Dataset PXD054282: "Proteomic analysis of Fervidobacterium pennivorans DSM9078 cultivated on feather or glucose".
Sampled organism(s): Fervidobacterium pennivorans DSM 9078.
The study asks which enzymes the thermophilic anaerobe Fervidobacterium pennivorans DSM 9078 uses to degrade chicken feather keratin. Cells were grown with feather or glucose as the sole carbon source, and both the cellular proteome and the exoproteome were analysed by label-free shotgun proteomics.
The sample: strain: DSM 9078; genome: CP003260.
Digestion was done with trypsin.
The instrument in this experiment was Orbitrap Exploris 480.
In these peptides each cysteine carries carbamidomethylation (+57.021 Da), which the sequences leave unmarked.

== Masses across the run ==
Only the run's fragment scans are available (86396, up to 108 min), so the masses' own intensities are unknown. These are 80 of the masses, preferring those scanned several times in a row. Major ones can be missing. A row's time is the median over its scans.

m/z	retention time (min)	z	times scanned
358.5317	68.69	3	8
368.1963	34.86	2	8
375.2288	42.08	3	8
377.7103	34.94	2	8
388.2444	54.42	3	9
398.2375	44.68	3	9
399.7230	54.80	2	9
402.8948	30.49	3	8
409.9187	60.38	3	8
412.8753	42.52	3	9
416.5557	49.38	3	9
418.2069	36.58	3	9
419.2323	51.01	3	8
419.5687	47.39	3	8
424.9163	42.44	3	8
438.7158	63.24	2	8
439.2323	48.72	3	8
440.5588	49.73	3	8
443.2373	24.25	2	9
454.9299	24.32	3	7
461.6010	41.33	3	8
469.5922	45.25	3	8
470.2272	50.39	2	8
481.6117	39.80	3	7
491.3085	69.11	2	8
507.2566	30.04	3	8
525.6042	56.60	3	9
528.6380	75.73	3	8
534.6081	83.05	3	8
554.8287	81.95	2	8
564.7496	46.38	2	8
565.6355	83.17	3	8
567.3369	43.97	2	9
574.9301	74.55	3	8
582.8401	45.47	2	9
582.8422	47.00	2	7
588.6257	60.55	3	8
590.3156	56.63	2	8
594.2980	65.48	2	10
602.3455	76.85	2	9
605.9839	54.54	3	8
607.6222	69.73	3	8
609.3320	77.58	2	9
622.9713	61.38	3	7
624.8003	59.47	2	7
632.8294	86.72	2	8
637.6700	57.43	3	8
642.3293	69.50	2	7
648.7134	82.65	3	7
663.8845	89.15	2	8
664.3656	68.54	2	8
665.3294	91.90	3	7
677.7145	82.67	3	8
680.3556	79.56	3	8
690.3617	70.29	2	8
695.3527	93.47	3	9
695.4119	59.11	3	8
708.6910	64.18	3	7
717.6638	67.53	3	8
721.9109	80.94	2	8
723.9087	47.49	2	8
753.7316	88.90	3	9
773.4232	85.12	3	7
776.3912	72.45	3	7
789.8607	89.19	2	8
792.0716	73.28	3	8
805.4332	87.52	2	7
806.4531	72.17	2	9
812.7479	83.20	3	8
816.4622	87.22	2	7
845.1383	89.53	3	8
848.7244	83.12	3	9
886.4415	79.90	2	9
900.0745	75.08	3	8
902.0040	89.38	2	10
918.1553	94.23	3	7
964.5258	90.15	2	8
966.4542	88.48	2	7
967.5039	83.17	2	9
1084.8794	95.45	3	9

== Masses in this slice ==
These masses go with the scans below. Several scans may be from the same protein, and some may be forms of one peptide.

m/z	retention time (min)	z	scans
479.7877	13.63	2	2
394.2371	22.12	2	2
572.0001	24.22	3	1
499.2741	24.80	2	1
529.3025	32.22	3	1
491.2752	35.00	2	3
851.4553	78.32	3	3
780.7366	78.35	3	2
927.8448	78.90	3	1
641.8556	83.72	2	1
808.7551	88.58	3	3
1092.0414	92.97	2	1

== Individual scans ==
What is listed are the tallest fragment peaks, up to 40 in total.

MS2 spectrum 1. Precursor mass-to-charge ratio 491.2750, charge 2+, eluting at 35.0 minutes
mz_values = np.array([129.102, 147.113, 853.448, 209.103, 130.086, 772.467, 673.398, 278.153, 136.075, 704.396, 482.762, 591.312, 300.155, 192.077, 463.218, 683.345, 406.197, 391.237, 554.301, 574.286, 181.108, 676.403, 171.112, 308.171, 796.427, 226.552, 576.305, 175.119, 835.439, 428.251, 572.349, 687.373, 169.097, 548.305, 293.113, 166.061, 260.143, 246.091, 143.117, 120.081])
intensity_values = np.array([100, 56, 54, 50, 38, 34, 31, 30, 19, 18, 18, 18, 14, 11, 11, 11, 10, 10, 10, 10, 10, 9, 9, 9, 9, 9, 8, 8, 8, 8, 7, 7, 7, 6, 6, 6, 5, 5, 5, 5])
Best candidate: KGIEYLMK (0.99)
Protein: Dihydrolipoyl dehydrogenase (Ferpe_0825, H9UBP8)
Peak identities: 147.113 [y1 +K], 278.153 [y2 +M], 391.237 [y3 +L], 554.301 [y4 +Y], 683.345 [y5 +E], 796.427 [y6 +I], 853.448 [y7 +G], 428.251 [b4], 591.312 [b5 +Y], 704.396 [b6 +L], 835.439 [b7 +M], 129.102 [y1-H2O], 130.086 [y1-NH3], 260.143 [y2-H2O], 169.097 [b2-NH3], 574.286 [b5-NH3], 687.373 [b6-NH3], 676.403 [a6], 482.762 [p-NH3 2+], 143.117 [int(GI-CO)], 171.112 [int(GI)], 293.113 [int(EY)], 300.155 [int(GIE)], 406.197 [int(IEY)], 463.218 [int(GIEY)], 136.075 [Y immonium]

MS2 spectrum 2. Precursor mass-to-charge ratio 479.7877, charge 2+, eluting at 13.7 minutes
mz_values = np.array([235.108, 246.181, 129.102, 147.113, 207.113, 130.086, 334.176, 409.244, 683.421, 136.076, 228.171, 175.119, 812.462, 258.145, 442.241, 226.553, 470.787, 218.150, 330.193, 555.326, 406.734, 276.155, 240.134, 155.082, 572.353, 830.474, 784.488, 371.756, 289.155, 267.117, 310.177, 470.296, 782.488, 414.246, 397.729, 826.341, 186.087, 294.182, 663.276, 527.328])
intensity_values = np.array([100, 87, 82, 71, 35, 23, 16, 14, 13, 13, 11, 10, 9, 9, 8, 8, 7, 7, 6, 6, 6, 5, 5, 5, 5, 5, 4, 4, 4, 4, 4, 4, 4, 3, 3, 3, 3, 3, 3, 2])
Best candidate: RGVEIKEK (0.98)
Protein: Dihydrolipoyl dehydrogenase (Ferpe_0825, H9UBP8)
Peak identities: 147.113 [y1 +K], 276.155 [y2 +E], 442.241 [b4], 555.326 [b5 +I], 683.421 [b6 +K], 812.462 [b7 +E], 406.734 [b7 2+], 129.102 [y1-H2O], 130.086 [y1-NH3], 258.145 [y2-H2O], 397.729 [b7-H2O 2+], 414.246 [a4], 527.328 [a5], 470.787 [p-H2O 2+], 470.296 [int(VEIK)]

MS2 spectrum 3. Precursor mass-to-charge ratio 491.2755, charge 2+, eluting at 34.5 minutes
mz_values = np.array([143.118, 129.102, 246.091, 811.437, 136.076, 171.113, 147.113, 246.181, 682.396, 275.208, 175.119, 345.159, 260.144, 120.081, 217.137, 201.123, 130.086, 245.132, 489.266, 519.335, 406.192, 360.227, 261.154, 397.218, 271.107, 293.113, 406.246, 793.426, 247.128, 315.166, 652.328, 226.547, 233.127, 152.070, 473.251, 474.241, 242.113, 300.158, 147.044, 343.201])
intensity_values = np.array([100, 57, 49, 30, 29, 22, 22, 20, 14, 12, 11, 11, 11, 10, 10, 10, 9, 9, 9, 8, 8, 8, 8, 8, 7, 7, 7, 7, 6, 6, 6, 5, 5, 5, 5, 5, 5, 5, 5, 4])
Best candidate: GIEYLMKK (0.99)
Protein: Dihydrolipoyl dehydrogenase (Ferpe_0825, H9UBP8)
Peak identities: 147.113 [y1 +K], 275.208 [y2 +K], 406.246 [y3 +M], 519.335 [y4 +L], 682.396 [y5 +Y], 811.437 [y6 +E], 171.113 [b2 +GI], 300.158 [b3 +E], 129.102 [y1-H2O], 130.086 [y1-NH3], 793.426 [y6-H2O], 397.218 [y6-H2O 2+], 143.118 [a2], 217.137 [int(LM-CO)], 245.132 [int(LM)], 260.144 [int(MK)], 293.113 [int(EY)], 136.076 [Y immonium]

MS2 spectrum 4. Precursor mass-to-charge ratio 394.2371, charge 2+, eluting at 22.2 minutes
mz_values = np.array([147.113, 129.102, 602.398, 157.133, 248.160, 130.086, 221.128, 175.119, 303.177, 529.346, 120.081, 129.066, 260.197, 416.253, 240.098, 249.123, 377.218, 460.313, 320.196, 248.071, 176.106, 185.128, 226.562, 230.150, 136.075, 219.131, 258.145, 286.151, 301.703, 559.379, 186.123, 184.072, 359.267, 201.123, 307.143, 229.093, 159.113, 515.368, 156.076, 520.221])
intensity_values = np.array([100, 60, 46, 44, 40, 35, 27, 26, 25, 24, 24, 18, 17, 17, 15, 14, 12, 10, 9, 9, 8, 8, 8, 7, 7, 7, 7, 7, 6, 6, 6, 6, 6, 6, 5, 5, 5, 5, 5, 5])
Best candidate: NNVTVIK (0.99)
Protein: Dihydrolipoyl dehydrogenase (Ferpe_0825, H9UBP8)
Peak identities: 147.113 [y1 +K], 260.197 [y2 +I], 359.267 [y3 +V], 460.313 [y4 +T], 559.379 [y5 +V], 229.093 [b2 +NN], 129.102 [y1-H2O], 130.086 [y1-NH3]

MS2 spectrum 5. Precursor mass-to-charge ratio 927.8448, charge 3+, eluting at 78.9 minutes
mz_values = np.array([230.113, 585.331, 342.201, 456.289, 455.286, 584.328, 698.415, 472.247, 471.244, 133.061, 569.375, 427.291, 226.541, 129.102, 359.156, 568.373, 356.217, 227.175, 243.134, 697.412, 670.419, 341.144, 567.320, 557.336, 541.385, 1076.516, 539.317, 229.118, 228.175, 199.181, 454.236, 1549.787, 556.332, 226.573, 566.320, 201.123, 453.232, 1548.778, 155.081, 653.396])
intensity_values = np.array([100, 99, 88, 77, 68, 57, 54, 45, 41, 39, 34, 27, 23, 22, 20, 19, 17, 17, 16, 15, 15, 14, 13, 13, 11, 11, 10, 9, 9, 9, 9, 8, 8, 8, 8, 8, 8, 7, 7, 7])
Best candidate: VKIVELADHILPYEDDDVVVEIKK isolated at M+2 (0.45)
Protein: Dihydrolipoyl dehydrogenase (Ferpe_0825, H9UBP8), if the peptide is right
Peak identities: 1548.778 [y13], 228.175 [b2 +VK], 569.375 [b5 +IVE], 129.102 [y1-H2O], 456.289 [y8-H2O 2+], 1549.787 [y13 isotope]

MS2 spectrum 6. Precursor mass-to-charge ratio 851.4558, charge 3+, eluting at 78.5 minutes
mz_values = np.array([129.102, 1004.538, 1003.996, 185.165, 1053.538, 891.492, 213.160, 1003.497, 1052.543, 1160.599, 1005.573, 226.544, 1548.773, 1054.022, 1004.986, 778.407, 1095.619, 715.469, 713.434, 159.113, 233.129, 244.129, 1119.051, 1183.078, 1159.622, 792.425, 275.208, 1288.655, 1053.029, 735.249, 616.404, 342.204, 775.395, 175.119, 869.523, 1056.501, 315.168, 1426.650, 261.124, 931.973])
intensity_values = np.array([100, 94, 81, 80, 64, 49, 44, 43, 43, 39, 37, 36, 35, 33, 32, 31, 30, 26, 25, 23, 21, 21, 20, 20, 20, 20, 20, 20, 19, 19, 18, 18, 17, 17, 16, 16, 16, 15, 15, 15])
Best candidate: IVELADHILPYEDDDVVVEIKK (0.90)
Protein: Dihydrolipoyl dehydrogenase (Ferpe_0825, H9UBP8)
Peak identities: 275.208 [y2 +KK], 616.404 [y5 +VEI], 715.469 [y6 +V], 1159.622 [y10], 1288.655 [y11 +E], 1548.773 [y13 +PY], 213.160 [b2 +IV], 342.204 [b3 +E], 778.407 [b7], 891.492 [b8 +I], 129.102 [y1-H2O], 185.165 [a2], 735.249 [int(PYEDDD)]

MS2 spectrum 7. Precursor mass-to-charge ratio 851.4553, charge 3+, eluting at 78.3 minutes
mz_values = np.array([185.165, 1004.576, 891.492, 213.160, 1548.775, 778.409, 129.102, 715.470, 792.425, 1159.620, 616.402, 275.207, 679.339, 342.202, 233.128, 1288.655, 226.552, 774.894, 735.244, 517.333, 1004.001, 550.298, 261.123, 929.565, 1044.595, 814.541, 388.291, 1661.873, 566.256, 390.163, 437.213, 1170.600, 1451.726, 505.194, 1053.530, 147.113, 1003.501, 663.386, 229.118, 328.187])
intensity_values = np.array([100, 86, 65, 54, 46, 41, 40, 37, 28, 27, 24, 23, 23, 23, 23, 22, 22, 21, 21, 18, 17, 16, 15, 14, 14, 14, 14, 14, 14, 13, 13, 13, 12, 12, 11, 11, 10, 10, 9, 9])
The same precursor as scan 6 and at about the same time. The peaks in common include that scan's b7, b8, y2, y5, y6, y10, y11 and y13.
Best candidate: IVELADHILPYEDDDVVVEIKK (0.99)
Protein: Dihydrolipoyl dehydrogenase (Ferpe_0825, H9UBP8)
Peak identities: 147.113 [y1 +K], 275.207 [y2 +K], 388.291 [y3 +I], 517.333 [y4 +E], 616.402 [y5 +V], 715.470 [y6 +V], 814.541 [y7 +V], 929.565 [y8 +D], 1044.595 [y9 +D], 1159.620 [y10 +D], 1288.655 [y11 +E], 1451.726 [y12 +Y], 1548.775 [y13 +P], 774.894 [y13 2+], 1661.873 [y14 +L], 1170.600 [y20 2+], 213.160 [b2 +IV], 342.202 [b3 +E], 778.409 [b7], 891.492 [b8 +I], 1004.576 [b9 +L], 129.102 [y1-H2O], 185.165 [a2], 229.118 [int(VE)], 233.128 [int(PY-CO)], 261.123 [int(PY)], 328.187 [int(VVE)], 390.163 [int(PYE)], 437.213 [int(LADH)], 505.194 [int(PYED)], 735.244 [int(PYEDDD)]

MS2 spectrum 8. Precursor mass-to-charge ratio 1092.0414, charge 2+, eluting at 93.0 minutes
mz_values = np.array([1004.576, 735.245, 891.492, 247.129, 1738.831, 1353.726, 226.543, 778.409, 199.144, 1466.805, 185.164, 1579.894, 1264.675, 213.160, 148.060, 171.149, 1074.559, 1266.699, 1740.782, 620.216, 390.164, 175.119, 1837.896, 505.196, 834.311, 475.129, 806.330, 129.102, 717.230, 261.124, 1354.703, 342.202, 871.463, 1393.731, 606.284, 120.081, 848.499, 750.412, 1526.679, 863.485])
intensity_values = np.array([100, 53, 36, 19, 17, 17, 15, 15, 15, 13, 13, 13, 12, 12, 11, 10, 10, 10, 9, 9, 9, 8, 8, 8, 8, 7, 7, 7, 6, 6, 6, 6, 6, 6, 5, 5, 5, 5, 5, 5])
Compared with scan 7, the neutral mass is about 369.28 Da lighter. Recurring here: scan 7's b2, b3, b7, b8 and b9. Moved by the same mass: that scan's y4 to 148.060 (y1 here), y5 to 247.129 (y2 here).
Best candidate: IVELADHILPYEDDDVVVE (0.99)
Protein: Dihydrolipoyl dehydrogenase (Ferpe_0825, H9UBP8)
Peak identities: 148.060 [y1 +E], 247.129 [y2 +V], 213.160 [b2 +IV], 342.202 [b3 +E], 778.409 [b7], 891.492 [b8 +I], 1004.576 [b9 +L], 1393.731 [b12 +PYE], 1837.896 [b16], 185.164 [a2], 750.412 [a7], 171.149 [int(VV-CO)], 199.144 [int(VV)], 261.124 [int(PY)], 390.164 [int(PYE)], 475.129 [int(EDDD)], 505.196 [int(PYED)], 620.216 [int(PYEDD)], 735.245 [int(PYEDDD)]

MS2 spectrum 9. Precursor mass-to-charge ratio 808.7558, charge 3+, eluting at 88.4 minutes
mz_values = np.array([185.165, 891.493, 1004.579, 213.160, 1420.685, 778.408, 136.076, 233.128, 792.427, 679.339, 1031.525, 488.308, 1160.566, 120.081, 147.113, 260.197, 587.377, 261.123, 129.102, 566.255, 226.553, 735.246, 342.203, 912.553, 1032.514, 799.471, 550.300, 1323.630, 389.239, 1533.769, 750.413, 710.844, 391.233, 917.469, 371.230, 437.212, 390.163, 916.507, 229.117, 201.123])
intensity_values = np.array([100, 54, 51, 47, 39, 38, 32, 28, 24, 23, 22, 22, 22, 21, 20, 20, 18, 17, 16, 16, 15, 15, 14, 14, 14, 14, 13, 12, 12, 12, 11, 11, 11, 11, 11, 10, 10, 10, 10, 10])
Relative to scan 7, the neutral mass is about 128.10 Da lighter. Recurring here: scan 7's b2, b3, b7, b8, b9 and y1. Shifted by that mass: scan 7's y3 to 260.197 (y2 here), y4 to 389.239 (y3 here), y5 to 488.308 (y4 here), y6 to 587.377 (y5 here), y9 to 916.507 (y8 here).
Best candidate: IVELADHILPYEDDDVVVEIK (0.99)
Protein: Dihydrolipoyl dehydrogenase (Ferpe_0825, H9UBP8)
Peak identities: 147.113 [y1 +K], 260.197 [y2 +I], 389.239 [y3 +E], 488.308 [y4 +V], 587.377 [y5 +V], 916.507 [y8 +DDV], 1031.525 [y9 +D], 1160.566 [y10 +E], 1323.630 [y11 +Y], 1420.685 [y12 +P], 710.844 [y12 2+], 1533.769 [y13 +L], 213.160 [b2 +IV], 342.203 [b3 +E], 778.408 [b7], 891.493 [b8 +I], 1004.579 [b9 +L], 129.102 [y1-H2O], 371.230 [y3-H2O], 185.165 [a2], 750.413 [a7], 201.123 [int(VE-CO)], 229.117 [int(VE)], 233.128 [int(PY-CO)], 261.123 [int(PY)], 390.163 [int(PYE)], 437.212 [int(LADH)], 735.246 [int(PYEDDD)], 136.076 [Y immonium]

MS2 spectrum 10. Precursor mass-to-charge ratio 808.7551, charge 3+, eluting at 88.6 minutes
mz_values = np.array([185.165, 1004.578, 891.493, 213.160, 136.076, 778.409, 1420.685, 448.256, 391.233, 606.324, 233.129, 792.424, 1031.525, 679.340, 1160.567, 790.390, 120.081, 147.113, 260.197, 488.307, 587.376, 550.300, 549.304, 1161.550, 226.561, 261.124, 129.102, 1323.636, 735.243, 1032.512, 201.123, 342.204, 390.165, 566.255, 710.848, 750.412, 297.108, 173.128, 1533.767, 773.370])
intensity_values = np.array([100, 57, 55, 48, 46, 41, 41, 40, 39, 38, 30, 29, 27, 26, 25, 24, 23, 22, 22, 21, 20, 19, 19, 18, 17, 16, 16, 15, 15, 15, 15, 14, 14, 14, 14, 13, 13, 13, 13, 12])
Same precursor as scan 9 and at about the same time. Recurring here: scan 9's y4, y5, y9, y10, y11, y12, y12 2+ and y13.
Best candidate: IVELADHILPYEDDDVVVEIK (0.99)
Protein: Dihydrolipoyl dehydrogenase (Ferpe_0825, H9UBP8)
Peak identities: 147.113 [y1 +K], 260.197 [y2 +I], 488.307 [y4 +VE], 587.376 [y5 +V], 1031.525 [y9], 1160.567 [y10 +E], 1323.636 [y11 +Y], 1420.685 [y12 +P], 710.848 [y12 2+], 1533.767 [y13 +L], 213.160 [b2 +IV], 342.204 [b3 +E], 778.409 [b7], 891.493 [b8 +I], 1004.578 [b9 +L], 129.102 [y1-H2O], 185.165 [a2], 750.412 [a7], 233.129 [int(PY-CO)], 261.124 [int(PY)], 390.165 [int(PYE)], 735.243 [int(PYEDDD)], 136.076 [Y immonium]

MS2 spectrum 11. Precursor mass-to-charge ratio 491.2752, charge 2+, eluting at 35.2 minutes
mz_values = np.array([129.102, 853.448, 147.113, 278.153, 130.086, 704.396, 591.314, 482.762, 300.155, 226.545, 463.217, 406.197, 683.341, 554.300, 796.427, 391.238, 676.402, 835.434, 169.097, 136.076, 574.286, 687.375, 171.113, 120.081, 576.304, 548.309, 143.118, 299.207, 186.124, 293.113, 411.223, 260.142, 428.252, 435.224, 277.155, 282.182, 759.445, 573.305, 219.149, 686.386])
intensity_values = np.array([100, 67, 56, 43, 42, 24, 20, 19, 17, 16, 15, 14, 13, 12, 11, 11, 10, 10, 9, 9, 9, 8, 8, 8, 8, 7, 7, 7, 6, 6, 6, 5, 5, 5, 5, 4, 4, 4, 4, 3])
Same precursor as scan 1 and at about the same time. The peaks in common include that scan's b7, y1, y2, y3, y4, y5, y6 and y7.
Best candidate: KGIEYLMK (0.99)
Protein: Dihydrolipoyl dehydrogenase (Ferpe_0825, H9UBP8)
Peak identities: 147.113 [y1 +K], 278.153 [y2 +M], 391.238 [y3 +L], 554.300 [y4 +Y], 683.341 [y5 +E], 796.427 [y6 +I], 853.448 [y7 +G], 186.124 [b2 +KG], 299.207 [b3 +I], 428.252 [b4 +E], 591.314 [b5 +Y], 704.396 [b6 +L], 835.434 [b7 +M], 129.102 [y1-H2O], 130.086 [y1-NH3], 260.142 [y2-H2O], 169.097 [b2-NH3], 282.182 [b3-NH3], 411.223 [b4-NH3], 573.305 [b5-H2O], 574.286 [b5-NH3], 686.386 [b6-H2O], 687.375 [b6-NH3], 676.402 [a6], 482.762 [p-NH3 2+], 143.118 [int(GI-CO)], 171.113 [int(GI)], 277.155 [int(YL)], 293.113 [int(EY)], 300.155 [int(GIE)], 406.197 [int(IEY)], 463.217 [int(GIEY)], 136.076 [Y immonium]

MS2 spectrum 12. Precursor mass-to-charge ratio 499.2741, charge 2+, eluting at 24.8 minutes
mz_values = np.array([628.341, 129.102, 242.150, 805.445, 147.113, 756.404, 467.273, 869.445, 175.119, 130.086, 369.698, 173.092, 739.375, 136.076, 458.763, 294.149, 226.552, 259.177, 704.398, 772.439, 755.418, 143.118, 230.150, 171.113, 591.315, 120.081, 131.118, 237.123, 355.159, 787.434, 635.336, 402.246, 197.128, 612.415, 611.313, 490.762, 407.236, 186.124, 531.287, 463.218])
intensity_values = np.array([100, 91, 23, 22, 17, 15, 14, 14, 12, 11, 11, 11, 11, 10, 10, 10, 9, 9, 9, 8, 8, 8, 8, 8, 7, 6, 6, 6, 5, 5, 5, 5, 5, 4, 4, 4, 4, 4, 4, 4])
Against scan 11, this peptide measures about 16.00 Da heavier. Recurring here: that scan's b2, b5, b6 and y1. Moved by the same mass: scan 11's y2 to 294.149, y3 to 407.236, y7 to 869.445.
Best candidate: KGIEYLM(+15.99)K (0.90)
Protein: Dihydrolipoyl dehydrogenase (Ferpe_0825, H9UBP8)
Peak identities: 147.113 [y1 +K], 294.149 [y2 +M(+15.99)], 407.236 [y3 +L], 869.445 [y7], 186.124 [b2 +KG], 591.315 [b5 +IEY], 704.398 [b6 +L], 129.102 [y1-H2O], 130.086 [y1-NH3], 230.150 [y2-CH4SO], 635.336 [y5-CH4SO], 805.445 [y7-CH4SO], 787.434 [b7-CH4SO], 467.273 [p-CH4SO 2+], 490.762 [p-NH3 2+], 136.076 [Y immonium]
Probable co-eluting peptide: AGLQPEQVR (2+, m/z 499.27): 175.119 [y1], 242.150 [b3], 402.246 [y3], 531.287 [y4], 628.341 [y5], 756.404 [y6]

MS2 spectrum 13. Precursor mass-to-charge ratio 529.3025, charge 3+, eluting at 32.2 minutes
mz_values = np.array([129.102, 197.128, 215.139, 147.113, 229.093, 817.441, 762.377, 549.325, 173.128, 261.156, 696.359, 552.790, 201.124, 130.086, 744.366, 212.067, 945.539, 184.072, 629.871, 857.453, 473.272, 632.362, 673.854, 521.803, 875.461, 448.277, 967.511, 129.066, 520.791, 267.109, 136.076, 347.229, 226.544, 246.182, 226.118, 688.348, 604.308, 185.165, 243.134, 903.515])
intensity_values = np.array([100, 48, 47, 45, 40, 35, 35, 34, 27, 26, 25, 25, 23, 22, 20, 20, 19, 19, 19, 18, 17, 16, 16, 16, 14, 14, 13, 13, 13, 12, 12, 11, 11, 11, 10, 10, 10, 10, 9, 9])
Best candidate: NNVTVIKGTAEVVNK (0.90)
Protein: Dihydrolipoyl dehydrogenase (Ferpe_0825, H9UBP8)
Peak identities: 147.113 [y1 +K], 261.156 [y2 +N], 817.441 [y8], 945.539 [y9 +K], 473.272 [y9 2+], 629.871 [y12 2+ +TVI], 229.093 [b2 +NN], 129.102 [y1-H2O], 130.086 [y1-NH3], 212.067 [b2-NH3]
Probable co-eluting peptide: EIIEHGTIM(+15.99)TTTVK (3+, m/z 530.28): 243.134 [b2], 246.182 [y2], 347.229 [y3], 448.277 [y4], 549.325 [y5], 696.359 [y6], 967.511 [y9]

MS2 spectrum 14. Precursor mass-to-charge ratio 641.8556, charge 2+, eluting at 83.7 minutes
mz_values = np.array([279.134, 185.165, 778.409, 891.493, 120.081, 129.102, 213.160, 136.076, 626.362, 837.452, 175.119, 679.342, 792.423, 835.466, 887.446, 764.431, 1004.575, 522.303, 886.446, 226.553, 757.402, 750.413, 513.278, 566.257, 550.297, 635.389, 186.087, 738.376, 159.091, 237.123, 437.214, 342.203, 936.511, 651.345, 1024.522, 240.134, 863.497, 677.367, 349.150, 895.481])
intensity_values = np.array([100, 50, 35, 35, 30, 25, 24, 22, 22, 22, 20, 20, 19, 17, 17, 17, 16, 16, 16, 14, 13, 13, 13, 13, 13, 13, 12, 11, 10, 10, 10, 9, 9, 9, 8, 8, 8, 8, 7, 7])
Compared with scan 8, this peptide measures about 900.37 Da lighter. The peaks in common include that scan's b2, b3, b7, b8 and b9.
Best candidate: IVELADHILPY (0.99)
Protein: Dihydrolipoyl dehydrogenase (Ferpe_0825, H9UBP8)
Peak identities: 279.134 [y2 +PY], 213.160 [b2 +IV], 342.203 [b3 +E], 778.409 [b7], 891.493 [b8 +I], 1004.575 [b9 +L], 185.165 [a2], 750.413 [a7], 863.497 [a8], 437.214 [int(LADH)], 136.076 [Y immonium]

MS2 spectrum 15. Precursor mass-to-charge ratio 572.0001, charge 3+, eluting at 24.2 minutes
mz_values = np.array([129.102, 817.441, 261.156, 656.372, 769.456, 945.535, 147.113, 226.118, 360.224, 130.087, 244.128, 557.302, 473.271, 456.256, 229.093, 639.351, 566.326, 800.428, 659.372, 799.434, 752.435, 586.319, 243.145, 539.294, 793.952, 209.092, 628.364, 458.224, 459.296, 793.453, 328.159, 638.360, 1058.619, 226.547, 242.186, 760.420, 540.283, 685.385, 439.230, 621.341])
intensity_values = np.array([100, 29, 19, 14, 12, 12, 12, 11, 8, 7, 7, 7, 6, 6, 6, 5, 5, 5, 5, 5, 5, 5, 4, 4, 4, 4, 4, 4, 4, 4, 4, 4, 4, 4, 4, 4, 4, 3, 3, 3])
Compared with scan 13, the neutral mass is about 128.09 Da heavier. Recurring here: that scan's y1, y2, y8, y9 and y9 2+.
Best candidate: KNNVTVIKGTAEVVNK (0.99)
Protein: Dihydrolipoyl dehydrogenase (Ferpe_0825, H9UBP8)
Peak identities: 147.113 [y1 +K], 261.156 [y2 +N], 360.224 [y3 +V], 459.296 [y4 +V], 659.372 [y6 +AE], 760.420 [y7 +T], 817.441 [y8 +G], 945.535 [y9 +K], 473.271 [y9 2+], 1058.619 [y10 +I], 793.453 [y15 2+], 243.145 [b2 +KN], 456.256 [b4 +NV], 557.302 [b5 +T], 656.372 [b6 +V], 769.456 [b7 +I], 129.102 [y1-H2O], 130.087 [y1-NH3], 244.128 [y2-NH3], 799.434 [y8-H2O], 226.118 [b2-NH3], 439.230 [b4-NH3], 539.294 [b5-H2O], 638.360 [b6-H2O], 639.351 [b6-NH3], 752.435 [b7-NH3], 566.326 [p-NH3 3+], 229.093 [int(NN)], 242.186 [int(IK)], 328.159 [int(NNV)], 793.952 [y15 2+ isotope]

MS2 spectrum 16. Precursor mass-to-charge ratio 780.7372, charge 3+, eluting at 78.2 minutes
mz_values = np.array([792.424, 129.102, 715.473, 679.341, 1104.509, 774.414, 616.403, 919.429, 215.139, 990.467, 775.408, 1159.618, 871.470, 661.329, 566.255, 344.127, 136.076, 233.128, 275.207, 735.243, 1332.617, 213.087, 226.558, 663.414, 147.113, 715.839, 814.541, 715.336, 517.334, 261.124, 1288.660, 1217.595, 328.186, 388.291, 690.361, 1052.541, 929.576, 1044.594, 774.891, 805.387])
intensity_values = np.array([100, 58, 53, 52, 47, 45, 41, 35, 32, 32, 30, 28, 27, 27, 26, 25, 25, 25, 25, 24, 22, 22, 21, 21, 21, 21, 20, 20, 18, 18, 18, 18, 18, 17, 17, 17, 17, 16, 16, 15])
Against scan 7, the neutral mass is about 212.15 Da lighter. Recurring here: that scan's y4, y5, y6, y7, y9, y10, y11 and y13 2+. Shifted by that mass: that scan's b7 to 566.255 (b5 here), b8 to 679.341 (b6 here), b9 to 792.424 (b7 here).
Best candidate: ELADHILPYEDDDVVVEIKK (0.99)
Protein: Dihydrolipoyl dehydrogenase (Ferpe_0825, H9UBP8)
Peak identities: 147.113 [y1 +K], 275.207 [y2 +K], 388.291 [y3 +I], 517.334 [y4 +E], 616.403 [y5 +V], 715.473 [y6 +V], 814.541 [y7 +V], 1044.594 [y9 +DD], 1159.618 [y10 +D], 1288.660 [y11 +E], 774.891 [y13 2+ +PY], 566.255 [b5], 679.341 [b6 +I], 792.424 [b7 +L], 1052.541 [b9 +PY], 129.102 [y1-H2O], 661.329 [b6-H2O], 774.414 [b7-H2O], 871.470 [b8-H2O], 215.139 [a2], 233.128 [int(PY-CO)], 261.124 [int(PY)], 328.186 [int(VVE)], 735.243 [int(PYEDDD)], 136.076 [Y immonium]

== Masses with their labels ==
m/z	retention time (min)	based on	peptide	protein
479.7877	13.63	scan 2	RGVEIKEK	Dihydrolipoyl dehydrogenase (H9UBP8)
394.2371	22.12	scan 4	NNVTVIK	Dihydrolipoyl dehydrogenase (H9UBP8)
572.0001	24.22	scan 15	KNNVTVIKGTAEVVNK	Dihydrolipoyl dehydrogenase (H9UBP8)
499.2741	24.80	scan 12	KGIEYLM(+15.99)K	Dihydrolipoyl dehydrogenase (H9UBP8)
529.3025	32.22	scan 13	NNVTVIKGTAEVVNK	Dihydrolipoyl dehydrogenase (H9UBP8)
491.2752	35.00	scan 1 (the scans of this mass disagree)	KGIEYLMK	Dihydrolipoyl dehydrogenase (H9UBP8)
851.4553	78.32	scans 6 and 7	IVELADHILPYEDDDVVVEIKK	Dihydrolipoyl dehydrogenase (H9UBP8)
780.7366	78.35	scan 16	ELADHILPYEDDDVVVEIKK	Dihydrolipoyl dehydrogenase (H9UBP8)
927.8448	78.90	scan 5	VKIVELADHILPYEDDDVVVEIKK isolated at M+2 (only a guess)	Dihydrolipoyl dehydrogenase (H9UBP8), if the peptide is right
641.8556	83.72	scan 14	IVELADHILPY	Dihydrolipoyl dehydrogenase (H9UBP8)
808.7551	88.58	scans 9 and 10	IVELADHILPYEDDDVVVEIK	Dihydrolipoyl dehydrogenase (H9UBP8)
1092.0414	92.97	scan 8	IVELADHILPYEDDDVVVE	Dihydrolipoyl dehydrogenase (H9UBP8)

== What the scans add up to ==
- Scans 1, 2, 3, 4, 6, 7, 8, 9, 10, 11, 12, 13, 14, 15 and 16: 11 peptides of Dihydrolipoyl dehydrogenase (Ferpe_0825, H9UBP8). These scans cover residues 95-118, 196-217 and 222-229 of its 455 residues. Scan 5 may belong here too.